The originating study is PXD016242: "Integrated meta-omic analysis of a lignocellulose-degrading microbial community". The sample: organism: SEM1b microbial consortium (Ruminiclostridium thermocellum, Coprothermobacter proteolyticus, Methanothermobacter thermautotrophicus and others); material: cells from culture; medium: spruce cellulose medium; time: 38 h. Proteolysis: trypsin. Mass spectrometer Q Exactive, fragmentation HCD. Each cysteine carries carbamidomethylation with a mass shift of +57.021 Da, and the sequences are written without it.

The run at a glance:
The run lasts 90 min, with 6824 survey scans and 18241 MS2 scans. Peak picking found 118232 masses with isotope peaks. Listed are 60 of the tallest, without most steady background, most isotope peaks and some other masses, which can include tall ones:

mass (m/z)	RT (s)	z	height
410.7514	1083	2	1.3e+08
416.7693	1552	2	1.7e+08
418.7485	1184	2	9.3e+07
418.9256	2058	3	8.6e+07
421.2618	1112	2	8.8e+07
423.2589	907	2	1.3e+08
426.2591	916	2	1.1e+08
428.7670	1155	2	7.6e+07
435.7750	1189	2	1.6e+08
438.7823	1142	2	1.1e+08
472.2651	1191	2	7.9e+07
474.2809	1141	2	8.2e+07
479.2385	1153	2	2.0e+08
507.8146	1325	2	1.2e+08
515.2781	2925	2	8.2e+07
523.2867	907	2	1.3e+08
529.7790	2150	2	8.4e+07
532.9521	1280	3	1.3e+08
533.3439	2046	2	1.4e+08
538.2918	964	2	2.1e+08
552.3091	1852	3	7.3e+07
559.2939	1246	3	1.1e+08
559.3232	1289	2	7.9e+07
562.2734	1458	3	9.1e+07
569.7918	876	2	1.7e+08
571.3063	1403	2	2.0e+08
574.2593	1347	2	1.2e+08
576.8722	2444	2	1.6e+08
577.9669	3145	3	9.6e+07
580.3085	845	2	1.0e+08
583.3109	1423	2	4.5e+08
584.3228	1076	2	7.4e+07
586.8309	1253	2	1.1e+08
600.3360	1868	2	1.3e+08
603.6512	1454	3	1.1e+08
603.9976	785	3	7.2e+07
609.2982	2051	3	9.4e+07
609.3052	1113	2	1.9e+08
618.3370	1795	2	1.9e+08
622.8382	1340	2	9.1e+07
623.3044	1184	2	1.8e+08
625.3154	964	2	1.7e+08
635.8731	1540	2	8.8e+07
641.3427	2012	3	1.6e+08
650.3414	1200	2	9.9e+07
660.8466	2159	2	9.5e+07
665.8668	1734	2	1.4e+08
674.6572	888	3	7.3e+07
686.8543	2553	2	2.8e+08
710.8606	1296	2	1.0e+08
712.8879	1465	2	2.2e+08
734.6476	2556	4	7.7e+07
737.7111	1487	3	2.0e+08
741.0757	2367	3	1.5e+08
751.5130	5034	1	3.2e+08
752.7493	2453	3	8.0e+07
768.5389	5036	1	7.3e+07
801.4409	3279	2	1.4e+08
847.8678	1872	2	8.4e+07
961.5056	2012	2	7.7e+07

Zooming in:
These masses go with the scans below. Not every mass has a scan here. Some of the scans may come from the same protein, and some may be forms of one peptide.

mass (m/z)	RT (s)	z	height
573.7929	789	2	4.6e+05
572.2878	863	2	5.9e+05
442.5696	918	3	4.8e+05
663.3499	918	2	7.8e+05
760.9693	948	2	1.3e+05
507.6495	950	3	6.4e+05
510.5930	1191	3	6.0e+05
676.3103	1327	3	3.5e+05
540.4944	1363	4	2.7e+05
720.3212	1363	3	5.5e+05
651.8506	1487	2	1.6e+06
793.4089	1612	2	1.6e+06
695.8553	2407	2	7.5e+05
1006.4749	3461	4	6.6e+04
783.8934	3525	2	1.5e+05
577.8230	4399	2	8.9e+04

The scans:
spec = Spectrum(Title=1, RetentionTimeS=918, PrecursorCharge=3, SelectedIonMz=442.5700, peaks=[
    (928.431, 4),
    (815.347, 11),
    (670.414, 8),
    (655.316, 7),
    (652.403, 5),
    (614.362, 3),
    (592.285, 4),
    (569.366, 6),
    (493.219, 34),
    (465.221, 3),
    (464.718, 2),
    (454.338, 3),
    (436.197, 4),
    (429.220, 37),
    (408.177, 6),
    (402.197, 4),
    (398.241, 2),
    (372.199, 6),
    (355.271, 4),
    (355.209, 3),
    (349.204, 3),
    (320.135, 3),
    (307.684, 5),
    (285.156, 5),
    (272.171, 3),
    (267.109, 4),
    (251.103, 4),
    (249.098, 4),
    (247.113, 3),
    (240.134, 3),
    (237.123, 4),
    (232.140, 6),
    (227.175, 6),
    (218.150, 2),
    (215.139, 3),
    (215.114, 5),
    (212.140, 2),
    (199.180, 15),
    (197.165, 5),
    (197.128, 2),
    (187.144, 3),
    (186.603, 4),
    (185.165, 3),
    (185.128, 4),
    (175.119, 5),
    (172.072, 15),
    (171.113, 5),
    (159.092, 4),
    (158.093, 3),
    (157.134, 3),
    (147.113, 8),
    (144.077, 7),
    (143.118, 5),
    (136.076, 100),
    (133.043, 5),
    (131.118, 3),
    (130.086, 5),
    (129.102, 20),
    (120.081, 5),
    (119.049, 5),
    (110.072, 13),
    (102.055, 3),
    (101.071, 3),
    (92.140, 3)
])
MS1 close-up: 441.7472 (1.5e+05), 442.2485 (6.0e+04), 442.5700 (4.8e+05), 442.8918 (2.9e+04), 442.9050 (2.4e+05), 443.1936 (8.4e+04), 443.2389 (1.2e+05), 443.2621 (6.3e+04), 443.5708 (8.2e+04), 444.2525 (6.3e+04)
Top hit: KIIVDTYGGM(+15.99)GR
Match confidence: 99%
Source protein: S-adenosylmethionine synthase (metK2, L7VVE3, Thermoclostridium stercorarium)
Interpreted peaks:
immonium Y	136.076
y1-NH3	158.093
y1	175.119
y2-NH3	215.114
y2	232.140
y5++	247.113
y6-NH3++	320.135
b3	355.271
y4-CH4SO	372.199
y5-CH4SO	429.220
y4	436.197
b4	454.338
y5	493.219
b5	569.366
y6-CH4SO	592.285
b6-H2O	652.403
b6	670.414

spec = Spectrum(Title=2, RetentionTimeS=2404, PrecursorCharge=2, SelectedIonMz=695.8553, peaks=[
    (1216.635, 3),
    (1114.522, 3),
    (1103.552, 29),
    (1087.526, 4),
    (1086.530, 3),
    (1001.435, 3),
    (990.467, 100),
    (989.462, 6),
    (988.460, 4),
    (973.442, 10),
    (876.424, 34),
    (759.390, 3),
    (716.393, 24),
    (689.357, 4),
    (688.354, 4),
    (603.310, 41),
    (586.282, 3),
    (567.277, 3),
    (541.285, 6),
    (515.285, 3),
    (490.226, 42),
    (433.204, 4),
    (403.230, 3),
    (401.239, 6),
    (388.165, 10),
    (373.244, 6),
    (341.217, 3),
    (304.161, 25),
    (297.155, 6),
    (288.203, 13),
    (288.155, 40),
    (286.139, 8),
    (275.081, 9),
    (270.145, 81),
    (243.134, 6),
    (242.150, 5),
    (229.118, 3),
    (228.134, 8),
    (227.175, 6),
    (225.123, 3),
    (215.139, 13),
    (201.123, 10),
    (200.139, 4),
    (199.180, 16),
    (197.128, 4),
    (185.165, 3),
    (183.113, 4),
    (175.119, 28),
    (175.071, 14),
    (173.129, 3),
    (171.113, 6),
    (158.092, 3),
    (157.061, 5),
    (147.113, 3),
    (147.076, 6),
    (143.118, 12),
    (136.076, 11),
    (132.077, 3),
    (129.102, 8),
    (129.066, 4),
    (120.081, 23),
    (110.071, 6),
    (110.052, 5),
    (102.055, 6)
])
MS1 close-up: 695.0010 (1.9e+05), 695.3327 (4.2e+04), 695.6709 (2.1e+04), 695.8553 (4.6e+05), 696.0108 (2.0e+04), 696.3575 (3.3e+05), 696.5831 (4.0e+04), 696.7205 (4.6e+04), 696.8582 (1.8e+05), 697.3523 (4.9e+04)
Top hit: SSLINCILGEER
Match confidence: 99%
Source protein: GTPase Der (engA, L7VQ97, Thermoclostridium stercorarium)
Interpreted peaks:
immonium E	102.055
internal LG-CO	143.118
a2	147.076
b2-H2O	157.061
y1-NH3	158.092
internal LG	171.113
internal SL-CO	173.129
b2	175.071
y1	175.119
internal SL-H2O	183.113
internal LI-CO	199.180
internal IN-CO	200.139
internal SL	201.123
internal LI	227.175
internal IN	228.134
b3-H2O	270.145
internal NC	275.081
b3	288.155
y2	304.161
internal LIN	341.217
a4	373.244
internal INC	388.165
b4	401.239
y3	433.204
y4	490.226
b5	515.285
y5-NH3	586.282
y5	603.310
y6	716.393
y7	876.424
y8-NH3	973.442
y8	990.467
y9-NH3	1086.530
y9	1103.552
y10	1216.635
Likely interfering peptide: ELASM(+15.99)ADIFVNDAFGTAHR, charge 3, m/z 694.33; its peaks: b2 243.134, y5 541.285, y6 688.354, y7 759.390, y9 988.460, y10 1087.526

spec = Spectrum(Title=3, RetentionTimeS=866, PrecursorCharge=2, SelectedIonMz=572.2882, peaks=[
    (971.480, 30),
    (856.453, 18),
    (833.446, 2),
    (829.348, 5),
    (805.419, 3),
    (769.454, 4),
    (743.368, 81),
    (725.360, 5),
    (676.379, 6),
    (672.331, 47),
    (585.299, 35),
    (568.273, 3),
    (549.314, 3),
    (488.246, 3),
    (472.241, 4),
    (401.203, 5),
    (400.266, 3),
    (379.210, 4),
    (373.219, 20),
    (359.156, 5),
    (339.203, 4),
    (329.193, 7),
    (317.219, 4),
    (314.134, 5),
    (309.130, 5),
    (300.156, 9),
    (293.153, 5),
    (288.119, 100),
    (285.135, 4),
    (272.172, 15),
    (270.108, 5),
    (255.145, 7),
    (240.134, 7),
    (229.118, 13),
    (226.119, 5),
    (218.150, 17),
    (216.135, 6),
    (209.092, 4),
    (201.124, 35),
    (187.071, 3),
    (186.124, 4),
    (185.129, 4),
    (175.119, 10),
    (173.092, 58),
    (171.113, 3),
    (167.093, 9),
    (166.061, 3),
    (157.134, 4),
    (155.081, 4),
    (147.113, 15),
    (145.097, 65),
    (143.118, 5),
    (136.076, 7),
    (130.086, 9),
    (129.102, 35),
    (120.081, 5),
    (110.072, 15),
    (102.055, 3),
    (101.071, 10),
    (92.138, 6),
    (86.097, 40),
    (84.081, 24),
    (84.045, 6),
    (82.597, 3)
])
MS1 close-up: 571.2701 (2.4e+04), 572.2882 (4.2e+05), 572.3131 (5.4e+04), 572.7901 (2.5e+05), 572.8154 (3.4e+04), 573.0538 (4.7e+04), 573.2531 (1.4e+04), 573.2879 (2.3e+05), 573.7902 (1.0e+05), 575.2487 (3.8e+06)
Top hit: TADIASPDTPR
Match confidence: 99%
Source protein: 3-isopropylmalate dehydrogenase (leuB, A3DHI2, Acetivibrio thermocellus)
Interpreted peaks:
immonium L/I	86.097
a2	145.097
b2-H2O	155.081
internal IA-CO	157.134
b2	173.092
y1	175.119
internal IA	185.129
internal AD	187.071
internal DI-CO	201.124
internal DI	229.118
y2-NH3	255.145
b3-H2O	270.108
y2	272.172
b3	288.119
y5++	293.153
internal ADI	300.156
internal PDT	314.134
y3	373.219
b4	401.203
b5	472.241
y4	488.246
y5-NH3	568.273
y5	585.299
y6	672.331
y7-H2O	725.360
y7	743.368
y8	856.453
y9	971.480

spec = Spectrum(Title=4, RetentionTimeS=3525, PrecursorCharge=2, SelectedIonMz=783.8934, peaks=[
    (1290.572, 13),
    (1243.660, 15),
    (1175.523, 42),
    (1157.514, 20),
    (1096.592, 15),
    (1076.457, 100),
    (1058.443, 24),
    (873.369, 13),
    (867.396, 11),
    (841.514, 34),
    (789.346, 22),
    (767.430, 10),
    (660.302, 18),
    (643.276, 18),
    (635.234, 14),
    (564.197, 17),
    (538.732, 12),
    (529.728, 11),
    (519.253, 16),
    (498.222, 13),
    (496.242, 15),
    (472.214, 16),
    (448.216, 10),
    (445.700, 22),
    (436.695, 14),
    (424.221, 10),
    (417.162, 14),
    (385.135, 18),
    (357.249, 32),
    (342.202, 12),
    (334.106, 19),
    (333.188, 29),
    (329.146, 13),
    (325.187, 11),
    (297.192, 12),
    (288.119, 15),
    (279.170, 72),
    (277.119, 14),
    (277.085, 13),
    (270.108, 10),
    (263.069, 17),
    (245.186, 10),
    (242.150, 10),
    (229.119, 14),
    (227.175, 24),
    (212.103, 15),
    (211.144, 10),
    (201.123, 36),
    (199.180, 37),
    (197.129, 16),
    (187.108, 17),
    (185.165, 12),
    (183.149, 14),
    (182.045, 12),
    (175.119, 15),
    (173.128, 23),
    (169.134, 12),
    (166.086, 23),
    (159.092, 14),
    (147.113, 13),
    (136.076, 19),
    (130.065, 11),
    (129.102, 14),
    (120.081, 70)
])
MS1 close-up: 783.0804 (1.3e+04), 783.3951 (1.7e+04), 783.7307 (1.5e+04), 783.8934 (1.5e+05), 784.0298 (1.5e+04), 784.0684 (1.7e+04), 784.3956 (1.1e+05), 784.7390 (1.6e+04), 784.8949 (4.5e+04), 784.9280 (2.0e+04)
Top hit: QAELAM(+15.99)ETADVIIF
Match confidence: 99%
Source protein: GTPase Der (engA, L7VQ97, Thermoclostridium stercorarium)
Interpreted peaks:
immonium F	120.081
y1	166.086
internal TAD-H2O	270.108
y2	279.170
internal TAD	288.119
b3	329.146
internal ETAD	417.162
b4-H2O	424.221
b5-NH3	496.242
b6-NH3	643.276
b6	660.302
b7	789.346
b8-NH3	873.369
b10-H2O	1058.443
b10	1076.457
b11-H2O	1157.514
b11	1175.523

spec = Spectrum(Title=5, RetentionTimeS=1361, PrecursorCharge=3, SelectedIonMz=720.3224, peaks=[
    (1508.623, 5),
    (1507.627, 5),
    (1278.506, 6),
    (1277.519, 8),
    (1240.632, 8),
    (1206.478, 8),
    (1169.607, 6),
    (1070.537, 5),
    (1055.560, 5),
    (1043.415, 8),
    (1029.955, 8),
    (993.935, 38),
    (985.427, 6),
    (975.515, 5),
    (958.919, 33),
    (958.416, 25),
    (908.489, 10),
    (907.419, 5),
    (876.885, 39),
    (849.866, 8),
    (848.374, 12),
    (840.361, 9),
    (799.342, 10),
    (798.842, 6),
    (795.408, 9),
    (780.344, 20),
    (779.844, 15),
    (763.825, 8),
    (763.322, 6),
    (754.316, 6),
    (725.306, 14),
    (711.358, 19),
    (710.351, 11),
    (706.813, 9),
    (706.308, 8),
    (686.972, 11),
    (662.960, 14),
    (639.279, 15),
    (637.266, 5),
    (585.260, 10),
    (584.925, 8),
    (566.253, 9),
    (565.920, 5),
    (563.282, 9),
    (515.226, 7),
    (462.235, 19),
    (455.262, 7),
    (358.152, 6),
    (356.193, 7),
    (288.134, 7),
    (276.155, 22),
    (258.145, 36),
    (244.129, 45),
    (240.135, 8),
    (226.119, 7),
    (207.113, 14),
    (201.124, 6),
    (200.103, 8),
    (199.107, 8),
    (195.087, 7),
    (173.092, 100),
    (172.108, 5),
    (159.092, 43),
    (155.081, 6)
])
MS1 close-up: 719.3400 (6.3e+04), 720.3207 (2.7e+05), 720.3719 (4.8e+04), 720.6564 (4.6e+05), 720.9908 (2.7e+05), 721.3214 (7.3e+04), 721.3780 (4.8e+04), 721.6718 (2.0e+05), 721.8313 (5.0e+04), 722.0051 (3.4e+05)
Top hit: TAAYGHFGREDEDFTWEK
Match confidence: 99%
Source protein: S-adenosylmethionine synthase (metK2, L7VVE3, Thermoclostridium stercorarium)
Interpreted peaks:
b2-H2O	155.081
immonium W	159.092
b2	173.092
internal GH	195.087
b3-H2O	226.119
b3	244.129
y2-H2O	258.145
y2	276.155
internal TW	288.134
internal YGH	358.152
y3	462.235
y4	563.282
y15+++	639.279
y16+++	662.960
y11++	706.308
y11++ M+1	706.813
y5	710.351
b13++	725.306
y12++	779.844
y12++ M+1	780.344
b14++	798.842
b14++ M+1	799.342
b15-H2O++	840.361
y13++	848.374
y14++	876.885
y15++	958.416
y15++ M+1	958.919
y16-NH3++	985.427
y16++	993.935

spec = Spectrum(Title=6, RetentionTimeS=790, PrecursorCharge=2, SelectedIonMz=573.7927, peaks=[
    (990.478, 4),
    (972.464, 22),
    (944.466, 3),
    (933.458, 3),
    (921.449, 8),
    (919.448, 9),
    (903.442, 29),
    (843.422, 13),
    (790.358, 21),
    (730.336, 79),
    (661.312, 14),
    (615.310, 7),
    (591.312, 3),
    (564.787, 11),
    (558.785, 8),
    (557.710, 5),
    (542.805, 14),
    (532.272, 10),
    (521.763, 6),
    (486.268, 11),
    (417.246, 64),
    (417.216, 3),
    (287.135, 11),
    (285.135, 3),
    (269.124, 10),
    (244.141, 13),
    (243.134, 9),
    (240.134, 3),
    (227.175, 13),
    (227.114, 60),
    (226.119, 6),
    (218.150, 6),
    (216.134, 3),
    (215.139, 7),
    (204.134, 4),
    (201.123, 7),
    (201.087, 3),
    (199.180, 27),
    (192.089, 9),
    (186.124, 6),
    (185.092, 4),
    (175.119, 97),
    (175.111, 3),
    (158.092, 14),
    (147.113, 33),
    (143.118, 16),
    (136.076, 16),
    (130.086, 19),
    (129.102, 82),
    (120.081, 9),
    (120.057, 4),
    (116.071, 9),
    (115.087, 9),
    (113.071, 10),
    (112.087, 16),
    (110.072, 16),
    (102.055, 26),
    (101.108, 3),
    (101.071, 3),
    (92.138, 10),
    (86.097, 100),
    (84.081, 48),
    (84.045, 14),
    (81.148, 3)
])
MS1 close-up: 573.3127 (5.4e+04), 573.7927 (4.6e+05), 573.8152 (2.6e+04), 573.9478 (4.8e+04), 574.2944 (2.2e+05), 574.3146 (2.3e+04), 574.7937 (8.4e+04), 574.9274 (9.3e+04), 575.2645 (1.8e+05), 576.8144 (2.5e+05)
Top hit: SRIEEN(+0.98)IER
Match confidence: 99%
Source protein: GTPase Der (engA, L7VQ97, Thermoclostridium stercorarium)
Interpreted peaks:
immonium E-H2O	84.045
immonium L/I	86.097
immonium E	102.055
immonium R-NH3	112.087
y1-NH3	158.092
y1	175.119
internal IE-CO	215.139
b2-NH3	227.114
internal IE	243.134
b2	244.141
y2-NH3	287.135
y3	417.246
b4	486.268
y8-NH3++	521.763
y4	532.272
precursor-H2O++	564.787
b5	615.310
y5	661.312
b6	730.336
y6	790.358
b7	843.422
y7	903.442
a8	944.466
b8	972.464

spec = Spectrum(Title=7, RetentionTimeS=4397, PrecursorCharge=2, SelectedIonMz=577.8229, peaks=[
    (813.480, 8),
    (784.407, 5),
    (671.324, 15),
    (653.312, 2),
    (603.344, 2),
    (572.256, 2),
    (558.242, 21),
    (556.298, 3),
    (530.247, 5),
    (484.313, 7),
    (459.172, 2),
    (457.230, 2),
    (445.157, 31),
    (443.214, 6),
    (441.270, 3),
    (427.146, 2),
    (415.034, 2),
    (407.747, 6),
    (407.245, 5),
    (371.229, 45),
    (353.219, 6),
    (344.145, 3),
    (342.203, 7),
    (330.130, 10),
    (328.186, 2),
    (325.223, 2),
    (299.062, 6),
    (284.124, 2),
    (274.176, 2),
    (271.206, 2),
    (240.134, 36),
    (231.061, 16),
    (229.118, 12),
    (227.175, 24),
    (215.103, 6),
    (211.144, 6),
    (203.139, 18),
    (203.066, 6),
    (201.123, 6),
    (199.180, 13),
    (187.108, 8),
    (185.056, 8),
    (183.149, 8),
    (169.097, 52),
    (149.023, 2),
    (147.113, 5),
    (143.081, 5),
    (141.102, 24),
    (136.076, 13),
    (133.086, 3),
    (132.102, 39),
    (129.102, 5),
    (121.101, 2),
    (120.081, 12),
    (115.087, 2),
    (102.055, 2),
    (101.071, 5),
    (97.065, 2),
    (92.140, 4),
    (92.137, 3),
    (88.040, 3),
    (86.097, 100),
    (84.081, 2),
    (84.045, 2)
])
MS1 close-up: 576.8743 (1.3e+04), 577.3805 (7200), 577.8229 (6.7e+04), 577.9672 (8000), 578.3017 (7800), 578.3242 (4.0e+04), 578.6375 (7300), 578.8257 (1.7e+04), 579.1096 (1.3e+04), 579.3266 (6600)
Top hit: LKEIDIHMR
Match confidence: 55%
Source protein: Polysaccharide pyruvyl transferase CsaB (SAMN05660923_00995, A0A1H2V384, Tepidimicrobium xylanilyticum), if the peptide is right
Interpreted peaks:
immonium E-H2O	84.045
immonium K-NH3	84.081
immonium L/I	86.097
immonium D	88.040
immonium E	102.055
internal IDI	342.203
b3-H2O	353.219
b3	371.229
y3	443.214
y7++	457.230
b4	484.313
y4	556.298
y5-H2O	653.312
y5	671.324
y6	784.407

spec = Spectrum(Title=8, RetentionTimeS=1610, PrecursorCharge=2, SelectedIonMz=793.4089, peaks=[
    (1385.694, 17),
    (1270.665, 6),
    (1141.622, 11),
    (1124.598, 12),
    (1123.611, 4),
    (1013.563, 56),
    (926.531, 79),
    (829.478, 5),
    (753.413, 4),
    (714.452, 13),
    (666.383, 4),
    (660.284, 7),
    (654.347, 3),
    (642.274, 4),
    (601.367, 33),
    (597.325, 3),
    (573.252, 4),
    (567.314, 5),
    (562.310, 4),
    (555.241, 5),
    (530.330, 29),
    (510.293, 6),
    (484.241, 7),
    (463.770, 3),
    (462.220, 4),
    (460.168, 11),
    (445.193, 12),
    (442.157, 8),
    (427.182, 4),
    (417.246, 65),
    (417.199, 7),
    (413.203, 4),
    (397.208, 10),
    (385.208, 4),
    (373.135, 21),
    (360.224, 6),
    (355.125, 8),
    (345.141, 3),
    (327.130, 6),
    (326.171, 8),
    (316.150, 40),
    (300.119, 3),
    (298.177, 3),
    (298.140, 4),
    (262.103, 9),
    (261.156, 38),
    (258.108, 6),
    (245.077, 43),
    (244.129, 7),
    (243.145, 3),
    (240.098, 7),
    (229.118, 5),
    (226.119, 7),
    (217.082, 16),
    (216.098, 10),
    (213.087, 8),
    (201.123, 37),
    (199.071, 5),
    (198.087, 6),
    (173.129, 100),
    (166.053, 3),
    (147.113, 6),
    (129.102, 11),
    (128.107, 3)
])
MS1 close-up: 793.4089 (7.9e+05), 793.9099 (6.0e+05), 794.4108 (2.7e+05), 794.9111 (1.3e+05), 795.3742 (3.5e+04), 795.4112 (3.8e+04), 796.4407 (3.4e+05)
Top hit: SIDEQSPDIALGVNK
Match confidence: 99%
Source protein: S-adenosylmethionine synthase (metK2, L7VVE3, Thermoclostridium stercorarium)
Interpreted peaks:
y1-H2O	129.102
y1	147.113
a2	173.129
internal QS-H2O	198.087
b2	201.123
internal PD	213.087
internal QS	216.098
internal DE-CO	217.082
internal ID	229.118
internal EQ-H2O	240.098
y2-H2O	243.145
y2-NH3	244.129
internal DE	245.077
internal EQ	258.108
y2	261.156
b3-H2O	298.140
internal SPD	300.119
b3	316.150
internal PDI	326.171
internal EQS-H2O	327.130
internal EQS	345.141
internal DEQ-H2O	355.125
y3	360.224
internal DEQ	373.135
internal PDIA	397.208
internal SPDI	413.203
a4	417.199
y4	417.246
b4-H2O	427.182
b4	445.193
internal DEQS	460.168
y9++	463.770
internal PDIAL	510.293
y5	530.330
b5-H2O	555.241
y11-H2O++	562.310
internal PDIALG	567.314
b5	573.252
y6	601.367
b6-H2O	642.274
b6	660.284
y7	714.452
y8	829.478
y9	926.531
y10	1013.563
y11-H2O	1123.611
y11-NH3	1124.598
y11	1141.622
y12	1270.665
y13	1385.694

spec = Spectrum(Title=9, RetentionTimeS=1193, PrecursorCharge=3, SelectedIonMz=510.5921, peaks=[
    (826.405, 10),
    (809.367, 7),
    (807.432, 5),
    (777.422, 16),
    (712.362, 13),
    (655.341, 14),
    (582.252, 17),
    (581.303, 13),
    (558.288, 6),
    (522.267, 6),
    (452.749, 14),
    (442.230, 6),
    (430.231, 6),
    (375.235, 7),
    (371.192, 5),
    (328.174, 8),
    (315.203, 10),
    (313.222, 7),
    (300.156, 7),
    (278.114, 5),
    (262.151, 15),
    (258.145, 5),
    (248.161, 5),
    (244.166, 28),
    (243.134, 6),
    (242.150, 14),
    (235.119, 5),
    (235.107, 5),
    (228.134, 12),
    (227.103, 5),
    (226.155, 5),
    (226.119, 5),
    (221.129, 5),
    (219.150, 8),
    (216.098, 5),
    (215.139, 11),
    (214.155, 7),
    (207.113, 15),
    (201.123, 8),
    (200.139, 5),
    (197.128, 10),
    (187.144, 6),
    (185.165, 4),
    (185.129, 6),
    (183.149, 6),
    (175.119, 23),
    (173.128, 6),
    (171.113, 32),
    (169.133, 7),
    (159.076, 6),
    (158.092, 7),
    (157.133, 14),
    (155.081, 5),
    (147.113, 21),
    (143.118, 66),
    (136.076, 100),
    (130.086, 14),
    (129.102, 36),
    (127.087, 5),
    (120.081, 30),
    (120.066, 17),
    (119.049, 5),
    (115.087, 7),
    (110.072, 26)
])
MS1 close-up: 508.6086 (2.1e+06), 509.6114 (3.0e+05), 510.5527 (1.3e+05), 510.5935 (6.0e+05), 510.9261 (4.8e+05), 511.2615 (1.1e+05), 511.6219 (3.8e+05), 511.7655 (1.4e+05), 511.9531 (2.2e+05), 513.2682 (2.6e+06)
Top hit: unidentified

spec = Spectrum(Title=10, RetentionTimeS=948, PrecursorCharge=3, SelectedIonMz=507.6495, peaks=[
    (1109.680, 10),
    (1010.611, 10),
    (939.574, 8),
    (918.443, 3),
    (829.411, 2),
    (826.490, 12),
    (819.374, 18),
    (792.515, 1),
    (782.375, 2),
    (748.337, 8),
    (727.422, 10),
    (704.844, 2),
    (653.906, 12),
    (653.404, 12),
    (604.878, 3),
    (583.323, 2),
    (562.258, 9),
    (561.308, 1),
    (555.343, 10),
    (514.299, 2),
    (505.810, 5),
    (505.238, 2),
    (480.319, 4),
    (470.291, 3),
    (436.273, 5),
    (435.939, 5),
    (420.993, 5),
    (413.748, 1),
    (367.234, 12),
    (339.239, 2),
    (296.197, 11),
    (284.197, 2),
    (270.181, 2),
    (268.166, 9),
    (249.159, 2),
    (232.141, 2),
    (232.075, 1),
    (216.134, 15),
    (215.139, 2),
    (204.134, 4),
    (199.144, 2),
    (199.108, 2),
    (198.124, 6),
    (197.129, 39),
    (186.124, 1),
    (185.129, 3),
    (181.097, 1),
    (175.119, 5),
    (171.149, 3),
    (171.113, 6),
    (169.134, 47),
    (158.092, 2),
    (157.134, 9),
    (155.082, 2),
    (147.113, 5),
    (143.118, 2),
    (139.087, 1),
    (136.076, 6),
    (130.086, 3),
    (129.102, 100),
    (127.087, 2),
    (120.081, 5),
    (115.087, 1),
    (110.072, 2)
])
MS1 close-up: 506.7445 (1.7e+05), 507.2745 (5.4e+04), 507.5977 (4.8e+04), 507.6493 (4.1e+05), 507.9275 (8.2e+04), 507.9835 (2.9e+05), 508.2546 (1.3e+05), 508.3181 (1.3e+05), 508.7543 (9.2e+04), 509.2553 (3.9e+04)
Top hit: SKPVVAIVGRPNVGK
Match confidence: 99%
Source protein: GTPase Der (engA, L7VQ97, Thermoclostridium stercorarium)
Interpreted peaks:
y1-H2O	129.102
y1-NH3	130.086
y1	147.113
y2-H2O	186.124
b2-H2O	198.124
b2-NH3	199.108
y2	204.134
b2	216.134
internal VVA	270.181
internal VAI	284.197
internal PVV	296.197
internal PVVA	367.234
y8++	413.748
y13+++	435.939
y13+++ M+1	436.273
y9++	470.291
internal PVVAI	480.319
y10++	505.810
y5	514.299
y11++	555.343
y12++	604.878
y13++	653.404
y13++ M+1	653.906
y7	727.422
y8	826.490
y9	939.574
y10	1010.611
y11	1109.680

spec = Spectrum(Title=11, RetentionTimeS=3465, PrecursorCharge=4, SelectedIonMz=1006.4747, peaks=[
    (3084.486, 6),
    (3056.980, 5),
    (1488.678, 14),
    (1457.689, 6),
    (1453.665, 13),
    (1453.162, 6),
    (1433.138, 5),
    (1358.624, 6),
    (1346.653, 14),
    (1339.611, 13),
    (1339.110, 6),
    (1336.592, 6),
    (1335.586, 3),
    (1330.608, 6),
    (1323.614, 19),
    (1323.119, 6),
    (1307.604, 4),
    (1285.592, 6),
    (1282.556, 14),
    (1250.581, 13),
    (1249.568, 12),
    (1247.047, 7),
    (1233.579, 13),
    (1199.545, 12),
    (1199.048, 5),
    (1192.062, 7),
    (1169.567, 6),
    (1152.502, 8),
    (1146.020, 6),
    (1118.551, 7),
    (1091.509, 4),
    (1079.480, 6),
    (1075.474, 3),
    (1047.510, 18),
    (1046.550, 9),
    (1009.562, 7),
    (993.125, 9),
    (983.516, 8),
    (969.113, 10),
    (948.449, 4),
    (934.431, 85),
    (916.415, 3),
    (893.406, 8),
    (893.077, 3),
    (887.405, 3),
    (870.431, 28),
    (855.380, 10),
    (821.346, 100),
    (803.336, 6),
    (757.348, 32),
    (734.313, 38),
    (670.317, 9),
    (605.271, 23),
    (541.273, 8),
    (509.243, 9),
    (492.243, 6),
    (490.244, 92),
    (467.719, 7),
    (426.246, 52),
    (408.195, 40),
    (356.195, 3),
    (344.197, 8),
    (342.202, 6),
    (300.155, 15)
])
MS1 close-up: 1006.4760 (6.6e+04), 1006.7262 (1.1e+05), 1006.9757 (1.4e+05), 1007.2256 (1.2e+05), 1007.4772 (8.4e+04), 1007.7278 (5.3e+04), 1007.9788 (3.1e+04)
Top hit: M(+15.99)LFTSESVTEGHPDKICDNISDAILDAIISEDPM(+15.99)AR
Match confidence: 90%
Source protein: S-adenosylmethionine synthase (metK2, L7VVE3, Thermoclostridium stercorarium)
Interpreted peaks:
internal DAI	300.155
internal ILD	342.202
b3-CH4SO	344.197
b3	408.195
y4-CH4SO	426.246
y8++	467.719
y4	490.244
b4	509.243
y5-CH4SO	541.273
y5	605.271
y6-CH4SO	670.317
y6	734.313
y7-CH4SO	757.348
y7-H2O	803.336
y7	821.346
b23+++	855.380
y8-CH4SO	870.431
b24+++	893.077
b8-H2O	893.406
y8-H2O	916.415
y8	934.431
b26+++	969.113
y9-CH4SO	983.516
y9	1047.510
y10	1118.551
b20++	1146.020
y11	1233.579
b22++	1247.047
b23++	1282.556
b24-NH3++	1330.608
b12	1335.586
b24++	1339.110
b24++ M+1	1339.611
y12	1346.653
b26++	1453.162
b26++ M+1	1453.665
b27++	1488.678

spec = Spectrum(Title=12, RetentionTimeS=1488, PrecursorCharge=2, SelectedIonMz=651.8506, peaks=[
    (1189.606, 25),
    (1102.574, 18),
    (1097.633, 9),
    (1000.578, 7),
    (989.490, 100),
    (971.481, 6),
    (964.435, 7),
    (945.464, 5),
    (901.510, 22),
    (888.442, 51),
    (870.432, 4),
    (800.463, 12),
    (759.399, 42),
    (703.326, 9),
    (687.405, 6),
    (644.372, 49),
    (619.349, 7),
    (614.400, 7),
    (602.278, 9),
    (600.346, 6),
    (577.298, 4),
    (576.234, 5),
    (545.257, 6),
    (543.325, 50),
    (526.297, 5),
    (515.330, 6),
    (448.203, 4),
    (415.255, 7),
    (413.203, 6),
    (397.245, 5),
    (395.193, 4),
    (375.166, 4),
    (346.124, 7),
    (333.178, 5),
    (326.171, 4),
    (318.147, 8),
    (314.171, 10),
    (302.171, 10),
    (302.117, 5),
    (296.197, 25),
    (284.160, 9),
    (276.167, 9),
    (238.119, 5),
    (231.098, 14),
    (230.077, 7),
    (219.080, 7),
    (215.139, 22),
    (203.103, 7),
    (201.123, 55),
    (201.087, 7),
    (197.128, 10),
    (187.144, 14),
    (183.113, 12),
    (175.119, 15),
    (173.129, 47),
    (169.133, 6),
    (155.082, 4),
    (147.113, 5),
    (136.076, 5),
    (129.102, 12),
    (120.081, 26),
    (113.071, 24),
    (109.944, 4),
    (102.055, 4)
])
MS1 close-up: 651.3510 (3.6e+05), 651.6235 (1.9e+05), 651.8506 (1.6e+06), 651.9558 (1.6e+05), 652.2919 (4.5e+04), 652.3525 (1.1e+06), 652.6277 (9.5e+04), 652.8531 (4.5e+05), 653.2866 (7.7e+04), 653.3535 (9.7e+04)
Top hit: ISITEDTPGITR
Match confidence: 99%
Source protein: GTPase Der (engA, L7VQ97, Thermoclostridium stercorarium)
Interpreted peaks:
immonium E	102.055
internal PG	155.082
a2	173.129
y1	175.119
b2-H2O	183.113
internal IT-CO	187.144
internal IT-H2O	197.128
b2	201.123
internal TE-CO	203.103
internal IT	215.139
internal TE	231.098
y2	276.167
internal SIT-H2O	284.160
b3-H2O	296.197
internal SIT	302.171
internal TED	346.124
b4-H2O	397.245
b4	415.255
y5	543.325
y6	644.372
y7	759.399
y8-H2O	870.432
y8	888.442
y9-H2O	971.481
y9	989.490
y10	1102.574
y11	1189.606

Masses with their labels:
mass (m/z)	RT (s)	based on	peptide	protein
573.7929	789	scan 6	SRIEEN(+0.98)IER	engA
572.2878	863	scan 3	TADIASPDTPR	leuB
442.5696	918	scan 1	KIIVDTYGGM(+15.99)GR	metK2
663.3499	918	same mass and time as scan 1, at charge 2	KIIVDTYGGM(+15.99)GR	metK2
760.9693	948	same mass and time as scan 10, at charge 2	SKPVVAIVGRPNVGK	engA
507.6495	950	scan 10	SKPVVAIVGRPNVGK	engA
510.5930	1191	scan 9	no label	-
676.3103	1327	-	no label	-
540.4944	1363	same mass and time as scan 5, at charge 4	TAAYGHFGREDEDFTWEK	metK2
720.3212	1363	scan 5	TAAYGHFGREDEDFTWEK	metK2
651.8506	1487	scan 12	ISITEDTPGITR	engA
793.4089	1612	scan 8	SIDEQSPDIALGVNK	metK2
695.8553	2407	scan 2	SSLINCILGEER	engA
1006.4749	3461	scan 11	M(+15.99)LFTSESVTEGHPDKICDNISDAILDAIISEDPM(+15.99)AR	metK2
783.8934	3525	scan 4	QAELAM(+15.99)ETADVIIF	engA
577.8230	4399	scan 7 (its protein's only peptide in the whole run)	LKEIDIHMR (uncertain)	Polysaccharide pyruvyl transferase CsaB (A0A1H2V384), if the peptide is right (rests on one peptide)

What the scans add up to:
- Scans 1, 5, 8 and 11: 4 peptides of S-adenosylmethionine synthase (metK2, L7VVE3, Thermoclostridium stercorarium). These scans cover residues 4-39, 95-109, 256-267 and 365-382 of its 395 residues.
- Scans 2, 4, 6, 10 and 12: 5 peptides of GTPase Der (engA, L7VQ97, Thermoclostridium stercorarium). These scans cover residues 2-16, 28-39, 76-89, 191-202 and 239-247 of its 440 residues.